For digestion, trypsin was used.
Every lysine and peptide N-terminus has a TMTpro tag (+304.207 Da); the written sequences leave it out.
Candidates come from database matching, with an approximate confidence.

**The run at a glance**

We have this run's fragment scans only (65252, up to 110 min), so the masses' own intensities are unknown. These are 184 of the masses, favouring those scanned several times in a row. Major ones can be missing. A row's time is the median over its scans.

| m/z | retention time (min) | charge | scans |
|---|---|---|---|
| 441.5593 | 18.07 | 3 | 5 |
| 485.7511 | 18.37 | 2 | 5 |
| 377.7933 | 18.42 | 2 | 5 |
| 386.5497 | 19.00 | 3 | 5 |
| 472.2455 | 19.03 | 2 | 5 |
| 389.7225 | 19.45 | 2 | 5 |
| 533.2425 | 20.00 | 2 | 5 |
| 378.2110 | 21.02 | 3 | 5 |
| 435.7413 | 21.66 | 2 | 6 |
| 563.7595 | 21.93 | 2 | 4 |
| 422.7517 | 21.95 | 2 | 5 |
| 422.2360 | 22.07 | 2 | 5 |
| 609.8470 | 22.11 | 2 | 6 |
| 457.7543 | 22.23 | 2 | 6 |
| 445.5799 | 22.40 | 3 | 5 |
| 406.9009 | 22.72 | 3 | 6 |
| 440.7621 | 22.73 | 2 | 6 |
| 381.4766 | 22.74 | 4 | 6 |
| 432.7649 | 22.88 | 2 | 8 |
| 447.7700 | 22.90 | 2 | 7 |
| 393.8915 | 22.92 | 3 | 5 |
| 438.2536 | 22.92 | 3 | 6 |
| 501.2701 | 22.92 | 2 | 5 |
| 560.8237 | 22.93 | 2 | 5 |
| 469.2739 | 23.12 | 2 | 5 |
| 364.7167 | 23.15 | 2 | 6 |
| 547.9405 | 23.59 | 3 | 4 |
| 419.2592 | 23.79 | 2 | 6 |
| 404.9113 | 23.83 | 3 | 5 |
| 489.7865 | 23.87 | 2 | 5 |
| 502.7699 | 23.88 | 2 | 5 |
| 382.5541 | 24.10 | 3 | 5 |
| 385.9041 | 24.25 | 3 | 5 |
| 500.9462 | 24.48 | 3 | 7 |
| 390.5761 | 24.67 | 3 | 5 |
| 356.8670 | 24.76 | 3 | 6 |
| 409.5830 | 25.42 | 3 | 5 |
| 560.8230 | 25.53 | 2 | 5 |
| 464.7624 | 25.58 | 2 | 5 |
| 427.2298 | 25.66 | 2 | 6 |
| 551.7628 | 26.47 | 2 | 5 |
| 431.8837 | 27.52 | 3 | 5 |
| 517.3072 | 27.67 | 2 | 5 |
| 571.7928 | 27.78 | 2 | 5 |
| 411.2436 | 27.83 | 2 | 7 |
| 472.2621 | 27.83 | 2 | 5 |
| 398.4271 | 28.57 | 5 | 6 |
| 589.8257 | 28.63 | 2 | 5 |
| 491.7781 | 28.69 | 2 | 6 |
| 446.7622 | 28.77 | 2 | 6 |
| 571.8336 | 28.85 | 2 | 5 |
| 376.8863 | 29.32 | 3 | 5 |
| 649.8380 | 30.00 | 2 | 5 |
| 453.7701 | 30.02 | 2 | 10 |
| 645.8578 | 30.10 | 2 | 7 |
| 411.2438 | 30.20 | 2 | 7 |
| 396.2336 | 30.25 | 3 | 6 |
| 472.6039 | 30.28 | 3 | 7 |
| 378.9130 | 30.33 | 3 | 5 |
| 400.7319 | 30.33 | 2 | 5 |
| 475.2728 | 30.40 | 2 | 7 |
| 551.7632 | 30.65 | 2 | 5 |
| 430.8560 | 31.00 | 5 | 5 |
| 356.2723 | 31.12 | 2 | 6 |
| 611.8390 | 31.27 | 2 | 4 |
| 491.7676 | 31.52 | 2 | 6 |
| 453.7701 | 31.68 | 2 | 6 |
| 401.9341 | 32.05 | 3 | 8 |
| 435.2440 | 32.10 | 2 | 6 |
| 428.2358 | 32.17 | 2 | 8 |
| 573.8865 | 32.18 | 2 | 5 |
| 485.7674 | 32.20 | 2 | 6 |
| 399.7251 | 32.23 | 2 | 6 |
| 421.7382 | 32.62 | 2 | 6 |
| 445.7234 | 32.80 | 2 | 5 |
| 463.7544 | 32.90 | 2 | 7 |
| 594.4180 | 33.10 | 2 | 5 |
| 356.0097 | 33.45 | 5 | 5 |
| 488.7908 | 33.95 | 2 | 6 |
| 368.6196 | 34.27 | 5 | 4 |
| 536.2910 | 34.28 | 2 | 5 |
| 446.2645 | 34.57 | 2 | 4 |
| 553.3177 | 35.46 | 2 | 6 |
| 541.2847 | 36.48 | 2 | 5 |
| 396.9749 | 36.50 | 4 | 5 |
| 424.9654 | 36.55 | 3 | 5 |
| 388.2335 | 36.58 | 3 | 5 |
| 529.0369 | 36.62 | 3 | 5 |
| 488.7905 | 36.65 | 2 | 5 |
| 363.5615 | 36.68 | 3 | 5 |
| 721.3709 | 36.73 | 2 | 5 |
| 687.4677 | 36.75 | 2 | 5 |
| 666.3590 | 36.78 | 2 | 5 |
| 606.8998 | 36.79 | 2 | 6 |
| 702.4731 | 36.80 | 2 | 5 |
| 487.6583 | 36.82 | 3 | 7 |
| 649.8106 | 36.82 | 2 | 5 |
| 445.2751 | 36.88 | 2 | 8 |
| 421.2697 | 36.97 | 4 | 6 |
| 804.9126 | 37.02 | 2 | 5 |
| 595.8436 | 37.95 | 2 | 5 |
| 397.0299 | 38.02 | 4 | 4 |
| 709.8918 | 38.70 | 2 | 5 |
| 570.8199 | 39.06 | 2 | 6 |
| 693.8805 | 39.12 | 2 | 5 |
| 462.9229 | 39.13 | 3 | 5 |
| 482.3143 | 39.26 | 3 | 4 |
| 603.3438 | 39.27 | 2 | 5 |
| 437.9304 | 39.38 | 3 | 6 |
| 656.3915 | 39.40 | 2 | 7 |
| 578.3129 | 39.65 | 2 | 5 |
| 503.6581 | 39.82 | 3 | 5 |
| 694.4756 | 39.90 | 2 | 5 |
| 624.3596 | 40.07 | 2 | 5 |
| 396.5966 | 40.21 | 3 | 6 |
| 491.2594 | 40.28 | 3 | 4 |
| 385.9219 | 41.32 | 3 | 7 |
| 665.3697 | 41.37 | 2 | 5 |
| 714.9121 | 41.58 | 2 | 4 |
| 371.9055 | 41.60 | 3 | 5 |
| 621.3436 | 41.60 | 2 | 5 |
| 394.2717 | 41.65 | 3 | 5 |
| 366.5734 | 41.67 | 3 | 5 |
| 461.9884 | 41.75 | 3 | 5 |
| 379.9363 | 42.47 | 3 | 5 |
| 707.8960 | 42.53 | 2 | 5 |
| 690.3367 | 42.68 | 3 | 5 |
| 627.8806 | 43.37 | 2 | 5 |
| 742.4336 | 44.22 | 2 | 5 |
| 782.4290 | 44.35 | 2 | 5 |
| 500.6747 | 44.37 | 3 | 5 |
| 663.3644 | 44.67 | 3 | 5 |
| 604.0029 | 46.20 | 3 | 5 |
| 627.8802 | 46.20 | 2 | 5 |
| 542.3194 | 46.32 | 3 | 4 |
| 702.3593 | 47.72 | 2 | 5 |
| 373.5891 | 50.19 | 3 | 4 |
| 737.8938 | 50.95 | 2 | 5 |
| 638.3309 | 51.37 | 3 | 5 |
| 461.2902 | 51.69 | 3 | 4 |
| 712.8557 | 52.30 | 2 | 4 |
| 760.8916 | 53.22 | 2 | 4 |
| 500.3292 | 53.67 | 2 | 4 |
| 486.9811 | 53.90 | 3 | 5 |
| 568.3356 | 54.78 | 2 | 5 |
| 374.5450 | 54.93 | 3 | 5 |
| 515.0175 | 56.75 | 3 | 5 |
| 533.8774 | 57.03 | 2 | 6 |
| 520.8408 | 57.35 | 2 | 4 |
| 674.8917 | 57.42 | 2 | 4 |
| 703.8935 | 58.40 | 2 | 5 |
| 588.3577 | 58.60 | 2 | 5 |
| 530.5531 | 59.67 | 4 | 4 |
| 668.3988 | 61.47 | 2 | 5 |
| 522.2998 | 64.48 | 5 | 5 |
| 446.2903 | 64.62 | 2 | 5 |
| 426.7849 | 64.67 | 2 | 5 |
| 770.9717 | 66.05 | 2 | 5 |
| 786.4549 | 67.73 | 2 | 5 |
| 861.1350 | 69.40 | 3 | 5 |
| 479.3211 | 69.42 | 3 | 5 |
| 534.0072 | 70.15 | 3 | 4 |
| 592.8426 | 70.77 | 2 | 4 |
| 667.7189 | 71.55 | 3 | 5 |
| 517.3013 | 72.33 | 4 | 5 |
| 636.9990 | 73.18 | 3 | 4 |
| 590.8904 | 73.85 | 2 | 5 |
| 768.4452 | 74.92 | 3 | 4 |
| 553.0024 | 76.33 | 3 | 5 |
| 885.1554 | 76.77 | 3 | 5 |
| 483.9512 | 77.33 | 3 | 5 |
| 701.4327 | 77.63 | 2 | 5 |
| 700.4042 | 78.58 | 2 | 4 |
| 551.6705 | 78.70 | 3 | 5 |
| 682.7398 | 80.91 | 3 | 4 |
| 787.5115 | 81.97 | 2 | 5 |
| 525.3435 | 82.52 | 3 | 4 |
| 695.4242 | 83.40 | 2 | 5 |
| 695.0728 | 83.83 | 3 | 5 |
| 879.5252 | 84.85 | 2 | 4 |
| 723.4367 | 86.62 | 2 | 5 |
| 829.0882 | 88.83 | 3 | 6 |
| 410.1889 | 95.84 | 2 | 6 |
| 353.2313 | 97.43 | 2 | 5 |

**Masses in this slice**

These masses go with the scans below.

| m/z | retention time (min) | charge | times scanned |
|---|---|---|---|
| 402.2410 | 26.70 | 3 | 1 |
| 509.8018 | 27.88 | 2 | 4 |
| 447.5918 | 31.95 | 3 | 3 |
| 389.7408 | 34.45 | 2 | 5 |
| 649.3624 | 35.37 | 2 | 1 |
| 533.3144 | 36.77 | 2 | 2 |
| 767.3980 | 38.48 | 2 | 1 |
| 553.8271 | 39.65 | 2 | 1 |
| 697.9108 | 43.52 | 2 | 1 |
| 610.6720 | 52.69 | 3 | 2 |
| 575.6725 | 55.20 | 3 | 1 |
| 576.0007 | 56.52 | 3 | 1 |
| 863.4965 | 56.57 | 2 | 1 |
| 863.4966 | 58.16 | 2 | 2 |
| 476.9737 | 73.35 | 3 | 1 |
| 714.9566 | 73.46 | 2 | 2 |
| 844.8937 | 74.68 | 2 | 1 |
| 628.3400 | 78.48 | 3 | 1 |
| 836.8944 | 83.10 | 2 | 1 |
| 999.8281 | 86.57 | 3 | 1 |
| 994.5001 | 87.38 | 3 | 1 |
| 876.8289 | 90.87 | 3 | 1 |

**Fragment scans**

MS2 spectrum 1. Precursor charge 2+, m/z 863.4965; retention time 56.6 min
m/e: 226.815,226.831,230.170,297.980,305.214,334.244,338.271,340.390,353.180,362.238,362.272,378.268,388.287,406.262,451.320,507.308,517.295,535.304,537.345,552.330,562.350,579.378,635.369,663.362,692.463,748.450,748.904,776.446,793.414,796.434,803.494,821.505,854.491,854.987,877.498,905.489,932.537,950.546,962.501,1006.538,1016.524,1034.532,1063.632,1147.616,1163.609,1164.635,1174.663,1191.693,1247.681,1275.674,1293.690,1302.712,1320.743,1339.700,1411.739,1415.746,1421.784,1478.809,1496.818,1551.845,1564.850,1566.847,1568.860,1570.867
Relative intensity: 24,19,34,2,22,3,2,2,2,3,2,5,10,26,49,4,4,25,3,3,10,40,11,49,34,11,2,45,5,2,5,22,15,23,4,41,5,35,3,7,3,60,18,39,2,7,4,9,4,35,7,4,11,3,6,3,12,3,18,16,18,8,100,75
Leading candidate: TQ[+0.9840]QIEELQK
Match confidence: near certain, 99%
Not ruled out: nothing close
Matched peaks: [(451.32, "y1"), (579.38, "y2"), (692.46, "y3"), (821.51, "y4"), (950.55, "y5"), (1063.63, "y6"), (1191.69, "y7"), (1320.74, "y8"), (406.26, "b1"), (535.30, "b2"), (663.36, "b3"), (776.45, "b4"), (905.49, "b5"), (1034.53, "b6"), (1147.62, "b7"), (1275.67, "b8"), (562.35, "y2-NH3"), (803.49, "y4-H2O"), (932.54, "y5-H2O"), (1174.66, "y7-NH3"), (1302.71, "y8-H2O"), (517.30, "b2-H2O"), (1016.52, "b6-H2O"), (378.27, "a1"), (507.31, "a2"), (635.37, "a3"), (748.45, "a4"), (877.50, "a5"), (1006.54, "a6"), (1247.68, "a8"), (854.49, "prec-H2O++"), (854.99, "prec-NH3++"), (305.21, "tag ion")]

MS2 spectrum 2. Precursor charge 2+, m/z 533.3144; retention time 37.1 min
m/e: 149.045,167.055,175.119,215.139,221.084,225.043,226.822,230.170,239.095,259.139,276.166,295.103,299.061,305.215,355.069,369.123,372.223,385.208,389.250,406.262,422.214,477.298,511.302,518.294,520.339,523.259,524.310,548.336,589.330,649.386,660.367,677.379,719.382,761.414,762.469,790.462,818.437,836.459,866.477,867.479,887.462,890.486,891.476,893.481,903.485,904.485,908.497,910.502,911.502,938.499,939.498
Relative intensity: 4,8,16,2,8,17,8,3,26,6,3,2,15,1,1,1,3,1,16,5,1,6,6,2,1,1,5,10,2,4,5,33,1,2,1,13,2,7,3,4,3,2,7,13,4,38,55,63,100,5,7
Leading candidate: TAAELTR
Match confidence: near certain, 99%
Not ruled out: nothing close
Matched peaks: [(175.12, "y1"), (276.17, "y2"), (389.25, "y3"), (518.29, "y4"), (589.33, "y5"), (660.37, "y6"), (406.26, "b1"), (477.30, "b2"), (548.34, "b3"), (677.38, "b4"), (790.46, "b5"), (259.14, "y2-NH3"), (372.22, "y3-NH3"), (520.34, "a3"), (649.39, "a4"), (762.47, "a5"), (524.31, "prec-H2O++"), (385.21, "internal-AAEL"), (305.22, "tag ion")]

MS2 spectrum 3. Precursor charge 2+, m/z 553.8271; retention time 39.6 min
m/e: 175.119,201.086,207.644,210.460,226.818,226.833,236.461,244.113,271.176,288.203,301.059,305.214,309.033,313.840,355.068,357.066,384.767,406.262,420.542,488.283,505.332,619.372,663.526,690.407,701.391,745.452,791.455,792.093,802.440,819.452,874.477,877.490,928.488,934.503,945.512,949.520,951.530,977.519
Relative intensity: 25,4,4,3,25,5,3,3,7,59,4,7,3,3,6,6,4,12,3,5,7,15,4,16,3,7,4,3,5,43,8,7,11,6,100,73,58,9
Leading candidate: TVNAEIR
Match confidence: very likely, 90%
Not ruled out: nothing close
Matched peaks: [(175.12, "y1"), (288.20, "y2"), (488.28, "y4"), (701.39, "y6"), (406.26, "b1"), (505.33, "b2"), (619.37, "b3"), (690.41, "b4"), (819.45, "b5"), (271.18, "y2-NH3"), (791.46, "a5"), (305.21, "tag ion")]

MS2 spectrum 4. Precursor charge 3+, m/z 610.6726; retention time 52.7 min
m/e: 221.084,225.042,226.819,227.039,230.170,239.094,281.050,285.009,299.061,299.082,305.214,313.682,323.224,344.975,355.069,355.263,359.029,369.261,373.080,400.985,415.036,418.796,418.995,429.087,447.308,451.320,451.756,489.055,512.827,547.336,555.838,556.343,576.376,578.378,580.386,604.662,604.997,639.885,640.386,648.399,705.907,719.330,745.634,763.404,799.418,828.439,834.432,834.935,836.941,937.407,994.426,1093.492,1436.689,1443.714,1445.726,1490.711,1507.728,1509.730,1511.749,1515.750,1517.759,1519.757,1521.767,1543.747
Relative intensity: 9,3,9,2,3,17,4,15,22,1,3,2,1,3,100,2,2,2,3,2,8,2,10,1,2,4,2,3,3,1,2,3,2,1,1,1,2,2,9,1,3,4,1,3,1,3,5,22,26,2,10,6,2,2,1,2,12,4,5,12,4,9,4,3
Leading candidate: KVGMSPAMMNR
Match confidence: very likely, 90%
Not ruled out: nothing close
Matched peaks: [(719.33, "y6"), (937.41, "y8"), (994.43, "y9"), (1093.49, "y10"), (369.26, "b1++"), (418.80, "b2++"), (447.31, "b3++"), (512.83, "b4++"), (556.34, "b5++"), (640.39, "b7++"), (705.91, "b8++"), (547.34, "b5-H2O++"), (604.66, "prec-H2O+++"), (605.00, "prec-NH3+++"), (305.21, "tag ion")]

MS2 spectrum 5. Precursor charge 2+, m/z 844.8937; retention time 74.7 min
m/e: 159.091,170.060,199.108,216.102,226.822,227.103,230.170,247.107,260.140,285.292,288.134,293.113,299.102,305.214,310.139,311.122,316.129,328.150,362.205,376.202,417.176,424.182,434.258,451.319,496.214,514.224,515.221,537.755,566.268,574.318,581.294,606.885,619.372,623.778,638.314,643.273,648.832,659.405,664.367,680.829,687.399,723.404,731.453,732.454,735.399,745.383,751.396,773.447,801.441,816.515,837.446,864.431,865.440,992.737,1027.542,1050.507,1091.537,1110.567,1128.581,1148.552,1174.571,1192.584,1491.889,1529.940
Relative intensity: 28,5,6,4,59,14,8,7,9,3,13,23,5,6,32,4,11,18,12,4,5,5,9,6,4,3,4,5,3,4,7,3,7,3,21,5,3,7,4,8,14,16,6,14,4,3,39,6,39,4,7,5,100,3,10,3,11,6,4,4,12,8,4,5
Leading candidate: EM[+15.9949]GINPETWEY
Match confidence: near certain, 99%
Not ruled out: nothing close
Matched peaks: [(311.12, "y2"), (434.26, "b1"), (581.29, "b2"), (638.31, "b3"), (751.40, "b4"), (865.44, "b5"), (1091.54, "b7"), (1192.58, "b8"), (293.11, "y2-H2O"), (574.32, "b3-CH4SO"), (687.40, "b4-CH4SO"), (801.44, "b5-CH4SO"), (1027.54, "b7-CH4SO"), (1128.58, "b8-CH4SO"), (1174.57, "b8-H2O"), (723.40, "a4"), (837.45, "a5"), (310.14, "internal-PET-H2O"), (328.15, "internal-PET"), (417.18, "internal-ETW"), (643.27, "internal-PETWE"), (159.09, "immonium W"), (305.21, "tag ion")]

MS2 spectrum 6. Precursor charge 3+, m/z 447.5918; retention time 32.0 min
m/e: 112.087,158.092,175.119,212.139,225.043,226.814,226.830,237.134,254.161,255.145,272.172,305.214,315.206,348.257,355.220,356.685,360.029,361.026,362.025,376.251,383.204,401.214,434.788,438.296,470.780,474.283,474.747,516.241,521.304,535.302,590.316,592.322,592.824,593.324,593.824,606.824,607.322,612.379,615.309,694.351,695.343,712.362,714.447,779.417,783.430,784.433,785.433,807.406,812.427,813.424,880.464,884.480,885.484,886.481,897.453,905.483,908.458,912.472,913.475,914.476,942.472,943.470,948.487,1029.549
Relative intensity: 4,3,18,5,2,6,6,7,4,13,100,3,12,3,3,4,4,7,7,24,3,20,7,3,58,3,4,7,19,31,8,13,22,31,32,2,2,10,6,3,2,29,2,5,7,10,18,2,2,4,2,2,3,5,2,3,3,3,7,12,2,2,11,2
Leading candidate: APRPVDEPR
Match confidence: near certain, 99%
Not ruled out: nothing close
Matched peaks: [(175.12, "y1"), (272.17, "y2"), (401.21, "y3"), (516.24, "y4"), (615.31, "y5"), (712.36, "y6"), (356.69, "y6++"), (376.25, "b1"), (315.21, "b3++"), (470.78, "b6++"), (535.30, "b7++"), (158.09, "y1-NH3"), (254.16, "y2-H2O"), (255.15, "y2-NH3"), (383.20, "y3-H2O"), (694.35, "y6-H2O"), (948.49, "y8-NH3"), (474.75, "y8-NH3++"), (612.38, "b3-NH3"), (355.22, "b4-NH3++"), (348.26, "a1"), (112.09, "immonium R-NH3"), (305.21, "tag ion")]

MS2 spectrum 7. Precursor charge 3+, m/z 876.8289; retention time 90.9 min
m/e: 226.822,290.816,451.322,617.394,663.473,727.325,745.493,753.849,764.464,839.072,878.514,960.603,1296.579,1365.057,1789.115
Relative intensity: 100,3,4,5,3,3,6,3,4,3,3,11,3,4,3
Leading candidate: AQIFNFSSGPAMLPAEVLK
Match confidence: very likely, 90%
Not ruled out: nothing close
Matched peaks: [(451.32, "y1"), (663.47, "y3"), (960.60, "y6"), (617.39, "b3"), (764.46, "b4"), (878.51, "b5")]

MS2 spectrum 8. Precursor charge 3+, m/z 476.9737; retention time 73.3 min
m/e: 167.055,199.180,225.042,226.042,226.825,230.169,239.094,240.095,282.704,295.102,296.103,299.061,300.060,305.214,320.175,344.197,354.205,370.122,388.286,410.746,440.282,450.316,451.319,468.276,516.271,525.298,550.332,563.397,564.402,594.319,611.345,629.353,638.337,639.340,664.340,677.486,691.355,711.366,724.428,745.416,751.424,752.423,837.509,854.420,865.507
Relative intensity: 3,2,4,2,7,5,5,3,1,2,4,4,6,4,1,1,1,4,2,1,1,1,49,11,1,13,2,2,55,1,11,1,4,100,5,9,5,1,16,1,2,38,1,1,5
Leading candidate: YGNILLK
Match confidence: near certain, 99%
Not ruled out: nothing close
Matched peaks: [(451.32, "y1"), (564.40, "y2"), (282.70, "y2++"), (677.49, "y3"), (468.28, "b1"), (525.30, "b2"), (639.34, "b3"), (752.42, "b4"), (865.51, "b5"), (440.28, "a1"), (611.35, "a3"), (724.43, "a4"), (837.51, "a5"), (305.21, "tag ion")]

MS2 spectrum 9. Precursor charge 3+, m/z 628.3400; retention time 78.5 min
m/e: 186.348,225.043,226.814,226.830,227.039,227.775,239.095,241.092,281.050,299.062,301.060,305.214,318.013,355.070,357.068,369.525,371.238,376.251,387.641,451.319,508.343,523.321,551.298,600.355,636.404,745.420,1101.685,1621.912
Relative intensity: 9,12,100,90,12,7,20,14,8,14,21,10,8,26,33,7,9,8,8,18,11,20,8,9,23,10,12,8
Leading candidate: no reliable match

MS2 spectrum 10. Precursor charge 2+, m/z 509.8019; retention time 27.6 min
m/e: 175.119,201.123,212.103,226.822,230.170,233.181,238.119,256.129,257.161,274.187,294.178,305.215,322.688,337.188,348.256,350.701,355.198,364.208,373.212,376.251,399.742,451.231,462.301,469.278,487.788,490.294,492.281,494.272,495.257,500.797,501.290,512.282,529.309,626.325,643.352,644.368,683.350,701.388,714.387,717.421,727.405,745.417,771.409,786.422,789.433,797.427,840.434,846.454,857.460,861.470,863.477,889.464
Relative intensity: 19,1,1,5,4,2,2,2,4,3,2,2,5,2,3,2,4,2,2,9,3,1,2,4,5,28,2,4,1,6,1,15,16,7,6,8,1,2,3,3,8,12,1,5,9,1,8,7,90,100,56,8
Leading candidate: ANPGTVR
Match confidence: near certain, 99%
Not ruled out: nothing close
Matched peaks: [(175.12, "y1"), (274.19, "y2"), (529.31, "y5"), (643.35, "y6"), (376.25, "b1"), (490.29, "b2"), (644.37, "b4"), (745.42, "b5"), (257.16, "y2-NH3"), (512.28, "y5-NH3"), (626.33, "y6-NH3"), (727.41, "b5-H2O"), (348.26, "a1"), (462.30, "a2"), (717.42, "a5"), (500.80, "prec-H2O++"), (501.29, "prec-NH3++"), (238.12, "internal-PGT-H2O"), (256.13, "internal-PGT"), (355.20, "internal-PGTV"), (305.22, "tag ion")]

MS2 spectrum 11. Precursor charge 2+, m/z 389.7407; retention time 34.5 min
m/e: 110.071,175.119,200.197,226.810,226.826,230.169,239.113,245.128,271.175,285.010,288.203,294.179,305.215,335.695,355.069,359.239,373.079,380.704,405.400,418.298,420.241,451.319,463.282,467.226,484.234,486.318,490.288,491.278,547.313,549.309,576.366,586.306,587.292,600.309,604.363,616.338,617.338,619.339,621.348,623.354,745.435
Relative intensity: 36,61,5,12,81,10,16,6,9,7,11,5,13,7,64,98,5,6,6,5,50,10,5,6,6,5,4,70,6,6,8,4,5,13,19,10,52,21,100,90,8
Leading candidate: none found

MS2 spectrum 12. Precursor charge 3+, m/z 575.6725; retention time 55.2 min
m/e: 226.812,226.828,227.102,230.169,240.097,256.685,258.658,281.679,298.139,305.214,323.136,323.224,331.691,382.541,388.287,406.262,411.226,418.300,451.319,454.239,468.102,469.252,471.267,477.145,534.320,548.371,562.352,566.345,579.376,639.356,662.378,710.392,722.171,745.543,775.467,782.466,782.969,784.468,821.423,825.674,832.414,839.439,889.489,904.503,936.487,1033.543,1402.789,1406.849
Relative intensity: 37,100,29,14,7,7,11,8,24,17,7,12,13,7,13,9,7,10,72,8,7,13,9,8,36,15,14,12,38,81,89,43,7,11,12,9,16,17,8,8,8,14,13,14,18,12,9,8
Against scan 1, this peptide measures about 0.98 Da lighter. The peaks in common include scan 1's b1, y1 and y2. Moved by the same mass: scan 1's b2 to 534.32, b3 to 662.38, b4 to 775.47, b5 to 904.50, b6 to 1033.54.
Leading candidate: TQQIEELQK
Match confidence: near certain, 99%
Not ruled out: nothing close
Matched peaks: [(451.32, "y1"), (579.38, "y2"), (406.26, "b1"), (534.32, "b2"), (662.38, "b3"), (775.47, "b4"), (904.50, "b5"), (1033.54, "b6"), (562.35, "y2-NH3"), (281.68, "y2-NH3++"), (305.21, "tag ion")]

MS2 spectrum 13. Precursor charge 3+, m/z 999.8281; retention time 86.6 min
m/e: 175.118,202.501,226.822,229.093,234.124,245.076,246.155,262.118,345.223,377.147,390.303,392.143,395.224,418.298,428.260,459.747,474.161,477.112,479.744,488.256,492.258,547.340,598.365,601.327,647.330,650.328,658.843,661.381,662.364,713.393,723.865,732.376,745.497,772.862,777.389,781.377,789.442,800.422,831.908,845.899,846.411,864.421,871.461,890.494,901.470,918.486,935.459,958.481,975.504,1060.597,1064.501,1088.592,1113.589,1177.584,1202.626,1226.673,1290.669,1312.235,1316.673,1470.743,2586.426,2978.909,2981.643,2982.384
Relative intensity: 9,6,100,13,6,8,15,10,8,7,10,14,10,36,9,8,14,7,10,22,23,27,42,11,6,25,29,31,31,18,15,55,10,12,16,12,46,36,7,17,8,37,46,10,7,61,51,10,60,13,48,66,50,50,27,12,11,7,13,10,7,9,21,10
Leading candidate: IENQEGLNNFDEILEASDGIM[+15.9949]VAR
Match confidence: near certain, 99%
Not ruled out: nothing close
Matched peaks: [(175.12, "y1"), (246.16, "y2"), (345.22, "y3"), (492.26, "y4"), (662.36, "y6"), (777.39, "y7"), (864.42, "y8"), (935.46, "y9"), (1064.50, "y10"), (1177.58, "y11"), (1290.67, "y12"), (418.30, "b1"), (547.34, "b2"), (661.38, "b3"), (789.44, "b4"), (918.49, "b5"), (975.50, "b6"), (1088.59, "b7"), (1202.63, "b8"), (1316.67, "b9"), (428.26, "y4-CH4SO"), (598.37, "y6-CH4SO"), (713.39, "y7-CH4SO"), (800.42, "y8-CH4SO"), (846.41, "y8-H2O"), (871.46, "y9-CH4SO"), (1113.59, "y11-CH4SO"), (1226.67, "y12-CH4SO"), (1470.74, "y14-CH4SO"), (958.48, "b6-NH3"), (390.30, "a1"), (890.49, "a5"), (1060.60, "a7"), (229.09, "internal-NN"), (234.12, "internal-NF-CO"), (245.08, "internal-DE"), (262.12, "internal-NF"), (377.15, "internal-NFD"), (392.14, "internal-FDE")]

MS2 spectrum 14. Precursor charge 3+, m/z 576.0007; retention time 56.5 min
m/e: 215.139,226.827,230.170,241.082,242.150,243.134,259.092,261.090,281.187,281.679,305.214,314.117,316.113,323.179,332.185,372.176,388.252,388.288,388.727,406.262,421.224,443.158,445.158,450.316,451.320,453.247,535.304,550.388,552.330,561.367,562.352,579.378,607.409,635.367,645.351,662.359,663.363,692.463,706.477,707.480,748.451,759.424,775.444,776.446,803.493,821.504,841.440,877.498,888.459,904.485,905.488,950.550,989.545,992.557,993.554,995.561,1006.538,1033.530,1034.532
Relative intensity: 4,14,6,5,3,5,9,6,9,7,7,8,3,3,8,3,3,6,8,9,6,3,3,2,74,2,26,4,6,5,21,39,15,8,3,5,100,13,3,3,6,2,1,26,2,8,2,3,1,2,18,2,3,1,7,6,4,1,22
Same neutral mass as scan 1, at another charge and at about the same time. Recurring here: scan 1's b4, b5, b6, y1, y2, y3, y4 and y5.
Leading candidate: TQ[+0.9840]QIEELQK
Match confidence: near certain, 98%
Not ruled out: nothing close
Matched peaks: [(451.32, "y1"), (579.38, "y2"), (692.46, "y3"), (821.50, "y4"), (950.55, "y5"), (406.26, "b1"), (535.30, "b2"), (663.36, "b3"), (776.45, "b4"), (905.49, "b5"), (1034.53, "b6"), (561.37, "y2-H2O"), (562.35, "y2-NH3"), (281.68, "y2-NH3++"), (803.49, "y4-H2O"), (645.35, "b3-H2O"), (759.42, "b4-NH3"), (888.46, "b5-NH3"), (635.37, "a3"), (748.45, "a4"), (877.50, "a5"), (1006.54, "a6"), (215.14, "internal-IE-CO"), (241.08, "internal-EE-H2O"), (242.15, "internal-QI"), (243.13, "internal-IE"), (259.09, "internal-EE"), (372.18, "internal-IEE"), (305.21, "tag ion")]

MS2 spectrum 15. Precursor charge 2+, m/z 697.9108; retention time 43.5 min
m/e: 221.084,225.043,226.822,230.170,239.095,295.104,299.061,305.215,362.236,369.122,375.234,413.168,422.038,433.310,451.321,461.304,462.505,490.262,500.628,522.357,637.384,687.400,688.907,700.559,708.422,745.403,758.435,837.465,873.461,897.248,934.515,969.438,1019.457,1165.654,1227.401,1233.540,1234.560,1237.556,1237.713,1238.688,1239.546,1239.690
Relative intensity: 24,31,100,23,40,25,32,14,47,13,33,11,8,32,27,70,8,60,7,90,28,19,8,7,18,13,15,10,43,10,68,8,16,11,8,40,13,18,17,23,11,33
Leading candidate: GVPEAN[+0.9840]AK
Match confidence: near certain, 99%
Not ruled out: nothing close
Matched peaks: [(451.32, "y1"), (522.36, "y2"), (637.38, "y3"), (708.42, "y4"), (837.47, "y5"), (934.52, "y6"), (362.24, "b1"), (461.30, "b2"), (687.40, "b4"), (758.44, "b5"), (873.46, "b6"), (433.31, "a2"), (688.91, "prec-H2O++"), (413.17, "internal-PEAN[+0.9840]"), (305.22, "tag ion")]

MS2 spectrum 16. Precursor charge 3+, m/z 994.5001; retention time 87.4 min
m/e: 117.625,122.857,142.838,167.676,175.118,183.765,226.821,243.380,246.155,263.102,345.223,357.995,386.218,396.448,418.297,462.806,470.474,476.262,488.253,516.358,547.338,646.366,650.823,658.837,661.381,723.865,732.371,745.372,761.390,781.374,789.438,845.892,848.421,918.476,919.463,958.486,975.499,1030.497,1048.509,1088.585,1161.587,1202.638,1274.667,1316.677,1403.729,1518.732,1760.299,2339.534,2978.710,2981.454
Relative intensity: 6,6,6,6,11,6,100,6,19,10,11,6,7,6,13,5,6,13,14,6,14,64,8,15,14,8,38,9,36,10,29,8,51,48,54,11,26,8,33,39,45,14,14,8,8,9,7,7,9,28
Against scan 13, this peptide measures about 15.98 Da lighter. Recurring here: scan 13's b5, b6, b7, b8, b9, y1, y2 and y3. Shifted by that mass: scan 13's y4 to 476.26, y6 to 646.37, y7 to 761.39, y8 to 848.42, y9 to 919.46.
Leading candidate: IENQEGLNNFDEILEASDGIMVAR
Match confidence: near certain, 99%
Not ruled out: nothing close
Matched peaks: [(175.12, "y1"), (246.16, "y2"), (345.22, "y3"), (476.26, "y4"), (646.37, "y6"), (761.39, "y7"), (848.42, "y8"), (919.46, "y9"), (1048.51, "y10"), (1161.59, "y11"), (1274.67, "y12"), (1403.73, "y13"), (1518.73, "y14"), (418.30, "b1"), (547.34, "b2"), (661.38, "b3"), (789.44, "b4"), (918.48, "b5"), (975.50, "b6"), (1088.59, "b7"), (1202.64, "b8"), (1316.68, "b9"), (1030.50, "y10-H2O"), (958.49, "b6-NH3"), (2981.45, "prec"), (263.10, "internal-FD")]

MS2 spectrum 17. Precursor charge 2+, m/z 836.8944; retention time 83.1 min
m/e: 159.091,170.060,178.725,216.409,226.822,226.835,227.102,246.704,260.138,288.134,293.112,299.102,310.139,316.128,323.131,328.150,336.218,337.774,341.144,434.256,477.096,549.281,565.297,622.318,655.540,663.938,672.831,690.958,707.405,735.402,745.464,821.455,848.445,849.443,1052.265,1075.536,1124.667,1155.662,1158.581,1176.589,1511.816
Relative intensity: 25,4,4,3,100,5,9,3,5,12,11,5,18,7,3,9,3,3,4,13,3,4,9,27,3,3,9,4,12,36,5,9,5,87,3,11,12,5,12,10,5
Against scan 5, this peptide measures about 16.00 Da lighter. Recurring here: scan 5's b1. Moved by the same mass: scan 5's b2 to 565.30, b3 to 622.32, b4 to 735.40, b5 to 849.44, b7 to 1075.54.
Leading candidate: EMGINPETWEY
Match confidence: near certain, 99%
Not ruled out: nothing close
Matched peaks: [(434.26, "b1"), (565.30, "b2"), (622.32, "b3"), (735.40, "b4"), (849.44, "b5"), (1075.54, "b7"), (1176.59, "b8"), (293.11, "y2-H2O"), (1158.58, "b8-H2O"), (707.41, "a4"), (821.46, "a5"), (227.10, "internal-PE"), (260.14, "internal-TW-CO"), (288.13, "internal-TW"), (310.14, "internal-PET-H2O"), (316.13, "internal-WE"), (328.15, "internal-PET"), (341.14, "internal-NPE"), (159.09, "immonium W")]

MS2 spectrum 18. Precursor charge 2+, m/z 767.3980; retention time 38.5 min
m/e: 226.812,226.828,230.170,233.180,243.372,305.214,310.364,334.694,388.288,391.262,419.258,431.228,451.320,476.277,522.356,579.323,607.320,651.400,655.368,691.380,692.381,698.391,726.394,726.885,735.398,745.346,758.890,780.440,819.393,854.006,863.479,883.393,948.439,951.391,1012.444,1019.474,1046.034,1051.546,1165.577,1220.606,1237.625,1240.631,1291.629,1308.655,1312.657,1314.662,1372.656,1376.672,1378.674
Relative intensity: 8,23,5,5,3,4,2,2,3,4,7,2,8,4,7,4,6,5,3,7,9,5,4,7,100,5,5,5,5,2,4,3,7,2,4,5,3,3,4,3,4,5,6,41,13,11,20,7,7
Leading candidate: NGMM[+15.9949]EEAK
Match confidence: near certain, 98%
Not ruled out: nothing close
Matched peaks: [(451.32, "y1"), (522.36, "y2"), (651.40, "y3"), (780.44, "y4"), (419.26, "b1"), (476.28, "b2"), (607.32, "b3"), (883.39, "b5"), (1012.44, "b6"), (863.48, "y5-CH4SO"), (1051.55, "y7-CH4SO"), (819.39, "b5-CH4SO"), (948.44, "b6-CH4SO"), (1019.47, "b7-CH4SO"), (391.26, "a1"), (579.32, "a3"), (735.40, "prec-CH4SO++"), (758.89, "prec-NH3++"), (305.21, "tag ion")]

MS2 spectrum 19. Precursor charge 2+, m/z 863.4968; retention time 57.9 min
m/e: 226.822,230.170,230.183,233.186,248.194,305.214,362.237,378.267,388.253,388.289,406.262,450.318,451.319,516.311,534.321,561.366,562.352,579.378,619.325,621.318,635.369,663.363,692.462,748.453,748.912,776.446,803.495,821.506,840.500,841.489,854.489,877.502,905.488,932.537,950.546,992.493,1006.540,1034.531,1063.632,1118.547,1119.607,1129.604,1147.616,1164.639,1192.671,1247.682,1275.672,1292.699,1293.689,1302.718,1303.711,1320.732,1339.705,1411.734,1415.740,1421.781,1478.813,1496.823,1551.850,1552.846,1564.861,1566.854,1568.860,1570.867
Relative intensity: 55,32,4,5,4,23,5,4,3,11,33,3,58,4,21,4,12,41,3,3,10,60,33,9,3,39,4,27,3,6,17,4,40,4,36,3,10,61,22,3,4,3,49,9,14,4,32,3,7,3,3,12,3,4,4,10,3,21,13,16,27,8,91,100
Same precursor as scan 1. A modification may sit on another residue here, which would move the fragments between the two sites. The peaks in common include that scan's b8, y1, y2, y3, y4, y5, y6 and y8.
Leading candidate: TQQ[+0.9840]IEELQK
Match confidence: near certain, 99%
Not ruled out: nothing close
Matched peaks: [(451.32, "y1"), (579.38, "y2"), (692.46, "y3"), (821.51, "y4"), (950.55, "y5"), (1063.63, "y6"), (1192.67, "y7"), (1320.73, "y8"), (406.26, "b1"), (534.32, "b2"), (663.36, "b3"), (776.45, "b4"), (905.49, "b5"), (1034.53, "b6"), (1147.62, "b7"), (1275.67, "b8"), (561.37, "y2-H2O"), (562.35, "y2-NH3"), (803.50, "y4-H2O"), (932.54, "y5-H2O"), (1302.72, "y8-H2O"), (1303.71, "y8-NH3"), (516.31, "b2-H2O"), (1129.60, "b7-H2O"), (378.27, "a1"), (635.37, "a3"), (748.45, "a4"), (1006.54, "a6"), (1247.68, "a8"), (854.49, "prec-H2O++"), (305.21, "tag ion")]

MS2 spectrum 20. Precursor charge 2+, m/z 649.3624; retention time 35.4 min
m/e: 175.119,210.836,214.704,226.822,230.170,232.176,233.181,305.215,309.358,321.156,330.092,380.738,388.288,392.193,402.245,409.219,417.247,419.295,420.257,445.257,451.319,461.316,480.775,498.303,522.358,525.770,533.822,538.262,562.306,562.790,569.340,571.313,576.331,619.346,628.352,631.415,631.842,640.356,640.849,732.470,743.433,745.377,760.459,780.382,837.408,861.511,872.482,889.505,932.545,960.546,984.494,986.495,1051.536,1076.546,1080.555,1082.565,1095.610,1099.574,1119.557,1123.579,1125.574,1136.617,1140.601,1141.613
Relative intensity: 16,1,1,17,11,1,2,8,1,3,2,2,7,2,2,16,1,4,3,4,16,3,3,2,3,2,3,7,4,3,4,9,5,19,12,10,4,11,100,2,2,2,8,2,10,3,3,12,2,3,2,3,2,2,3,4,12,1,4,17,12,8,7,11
Leading candidate: RGIEEAYR
Match confidence: near certain, 99%
Not ruled out: nothing close
Matched peaks: [(175.12, "y1"), (409.22, "y3"), (538.26, "y4"), (780.38, "y6"), (837.41, "y7"), (461.32, "b1"), (631.42, "b3"), (760.46, "b4"), (380.74, "b4++"), (889.51, "b5"), (445.26, "b5++"), (960.55, "b6"), (480.78, "b6++"), (562.31, "b7++"), (321.16, "y2-NH3"), (392.19, "y3-NH3"), (743.43, "b4-NH3"), (872.48, "b5-NH3"), (732.47, "a4"), (861.51, "a5"), (932.55, "a6"), (640.36, "prec-H2O++"), (640.85, "prec-NH3++"), (305.22, "tag ion")]

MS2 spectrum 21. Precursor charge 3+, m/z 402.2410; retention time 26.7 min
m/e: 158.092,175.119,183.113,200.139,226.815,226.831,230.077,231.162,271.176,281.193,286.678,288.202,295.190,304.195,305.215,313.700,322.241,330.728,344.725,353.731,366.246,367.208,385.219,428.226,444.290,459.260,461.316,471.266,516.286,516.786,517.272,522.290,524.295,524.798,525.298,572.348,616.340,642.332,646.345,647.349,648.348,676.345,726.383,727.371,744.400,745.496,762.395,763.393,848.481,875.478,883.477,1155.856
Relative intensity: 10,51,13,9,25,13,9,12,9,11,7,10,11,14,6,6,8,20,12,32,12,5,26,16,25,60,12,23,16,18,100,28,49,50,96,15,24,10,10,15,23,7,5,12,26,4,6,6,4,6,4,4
Leading candidate: RQVN[+0.9840]NLR
Match confidence: likely, 70%
Not ruled out: RQVNN[+0.9840]LR, long shot, 25%
The doubt is over which residue is modified.
Matched peaks for the leading candidate: [(175.12, "y1"), (288.20, "y2"), (517.27, "y4"), (616.34, "y5"), (744.40, "y6"), (461.32, "b1"), (231.16, "b1++"), (295.19, "b2++"), (344.73, "b3++"), (459.26, "b5++"), (158.09, "y1-NH3"), (271.18, "y2-NH3"), (385.22, "y3-NH3"), (727.37, "y6-NH3"), (572.35, "b2-NH3"), (286.68, "b2-NH3++"), (305.22, "tag ion")]

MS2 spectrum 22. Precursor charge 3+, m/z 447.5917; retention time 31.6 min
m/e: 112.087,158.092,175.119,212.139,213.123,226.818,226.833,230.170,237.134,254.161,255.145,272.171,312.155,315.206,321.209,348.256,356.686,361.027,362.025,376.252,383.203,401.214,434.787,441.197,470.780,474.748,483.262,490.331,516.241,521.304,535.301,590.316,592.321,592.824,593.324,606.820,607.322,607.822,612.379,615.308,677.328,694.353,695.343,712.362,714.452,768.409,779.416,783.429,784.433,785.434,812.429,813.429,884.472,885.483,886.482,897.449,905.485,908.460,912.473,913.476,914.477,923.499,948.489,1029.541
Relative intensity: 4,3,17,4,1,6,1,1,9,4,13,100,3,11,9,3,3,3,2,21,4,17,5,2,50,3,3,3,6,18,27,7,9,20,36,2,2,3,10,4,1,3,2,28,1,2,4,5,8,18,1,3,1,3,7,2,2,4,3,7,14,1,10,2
The same precursor as scan 6 and at about the same time. Recurring here: that scan's b7++, y1, y2, y3, y4, y5, y6 and y6++.
Leading candidate: APRPVDEPR
Match confidence: near certain, 99%
Not ruled out: nothing close
Matched peaks: [(175.12, "y1"), (272.17, "y2"), (401.21, "y3"), (516.24, "y4"), (615.31, "y5"), (712.36, "y6"), (356.69, "y6++"), (483.26, "y8++"), (376.25, "b1"), (315.21, "b3++"), (470.78, "b6++"), (535.30, "b7++"), (158.09, "y1-NH3"), (254.16, "y2-H2O"), (255.15, "y2-NH3"), (383.20, "y3-H2O"), (694.35, "y6-H2O"), (948.49, "y8-NH3"), (474.75, "y8-NH3++"), (612.38, "b3-NH3"), (348.26, "a1"), (312.16, "internal-PVD"), (441.20, "internal-PVDE"), (112.09, "immonium R-NH3")]

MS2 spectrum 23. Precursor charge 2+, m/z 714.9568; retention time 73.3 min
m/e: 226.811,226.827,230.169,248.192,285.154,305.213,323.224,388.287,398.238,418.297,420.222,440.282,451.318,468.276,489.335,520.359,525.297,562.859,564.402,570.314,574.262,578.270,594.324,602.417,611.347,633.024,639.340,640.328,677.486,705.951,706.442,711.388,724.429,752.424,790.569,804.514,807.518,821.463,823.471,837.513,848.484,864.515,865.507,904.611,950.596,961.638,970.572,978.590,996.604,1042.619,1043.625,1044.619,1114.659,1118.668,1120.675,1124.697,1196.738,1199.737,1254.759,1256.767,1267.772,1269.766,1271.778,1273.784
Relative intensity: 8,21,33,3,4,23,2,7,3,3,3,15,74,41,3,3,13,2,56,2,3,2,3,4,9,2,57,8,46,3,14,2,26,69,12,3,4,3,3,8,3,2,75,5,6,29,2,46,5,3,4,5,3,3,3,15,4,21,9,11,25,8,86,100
The same neutral mass as scan 8, at another charge and at about the same time. Shared peaks include scan 8's b1, b2, b3, b4, b5, y1, y2 and y3.
Leading candidate: YGNILLK
Match confidence: near certain, 99%
Not ruled out: nothing close
Matched peaks: [(451.32, "y1"), (564.40, "y2"), (677.49, "y3"), (790.57, "y4"), (904.61, "y5"), (961.64, "y6"), (468.28, "b1"), (525.30, "b2"), (639.34, "b3"), (752.42, "b4"), (865.51, "b5"), (978.59, "b6"), (848.48, "b5-NH3"), (440.28, "a1"), (611.35, "a3"), (724.43, "a4"), (837.51, "a5"), (950.60, "a6"), (705.95, "prec-H2O++"), (706.44, "prec-NH3++"), (285.15, "internal-GNI"), (398.24, "internal-GNIL"), (305.21, "tag ion")]

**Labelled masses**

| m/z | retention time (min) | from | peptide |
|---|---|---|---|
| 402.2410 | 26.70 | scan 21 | RQVN[+0.9840]NLR (site uncertain) |
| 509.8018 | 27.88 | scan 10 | ANPGTVR |
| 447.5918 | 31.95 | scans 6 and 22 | APRPVDEPR |
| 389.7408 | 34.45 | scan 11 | unknown |
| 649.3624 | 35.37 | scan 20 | RGIEEAYR |
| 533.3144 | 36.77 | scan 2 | TAAELTR |
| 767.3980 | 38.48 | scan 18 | NGMM[+15.9949]EEAK |
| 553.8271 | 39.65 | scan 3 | TVNAEIR |
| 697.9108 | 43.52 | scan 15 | GVPEAN[+0.9840]AK |
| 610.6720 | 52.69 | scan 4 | KVGMSPAMMNR |
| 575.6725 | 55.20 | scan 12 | TQQIEELQK |
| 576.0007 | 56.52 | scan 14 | TQ[+0.9840]QIEELQK |
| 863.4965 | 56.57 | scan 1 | TQ[+0.9840]QIEELQK |
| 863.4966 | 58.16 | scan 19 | TQQ[+0.9840]IEELQK |
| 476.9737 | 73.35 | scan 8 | YGNILLK |
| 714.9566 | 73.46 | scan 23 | YGNILLK |
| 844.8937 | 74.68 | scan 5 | EM[+15.9949]GINPETWEY |
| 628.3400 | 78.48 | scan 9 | unknown |
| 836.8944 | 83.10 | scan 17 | EMGINPETWEY |
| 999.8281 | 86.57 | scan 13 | IENQEGLNNFDEILEASDGIM[+15.9949]VAR |
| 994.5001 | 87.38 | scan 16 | IENQEGLNNFDEILEASDGIMVAR |
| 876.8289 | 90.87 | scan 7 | AQIFNFSSGPAMLPAEVLK |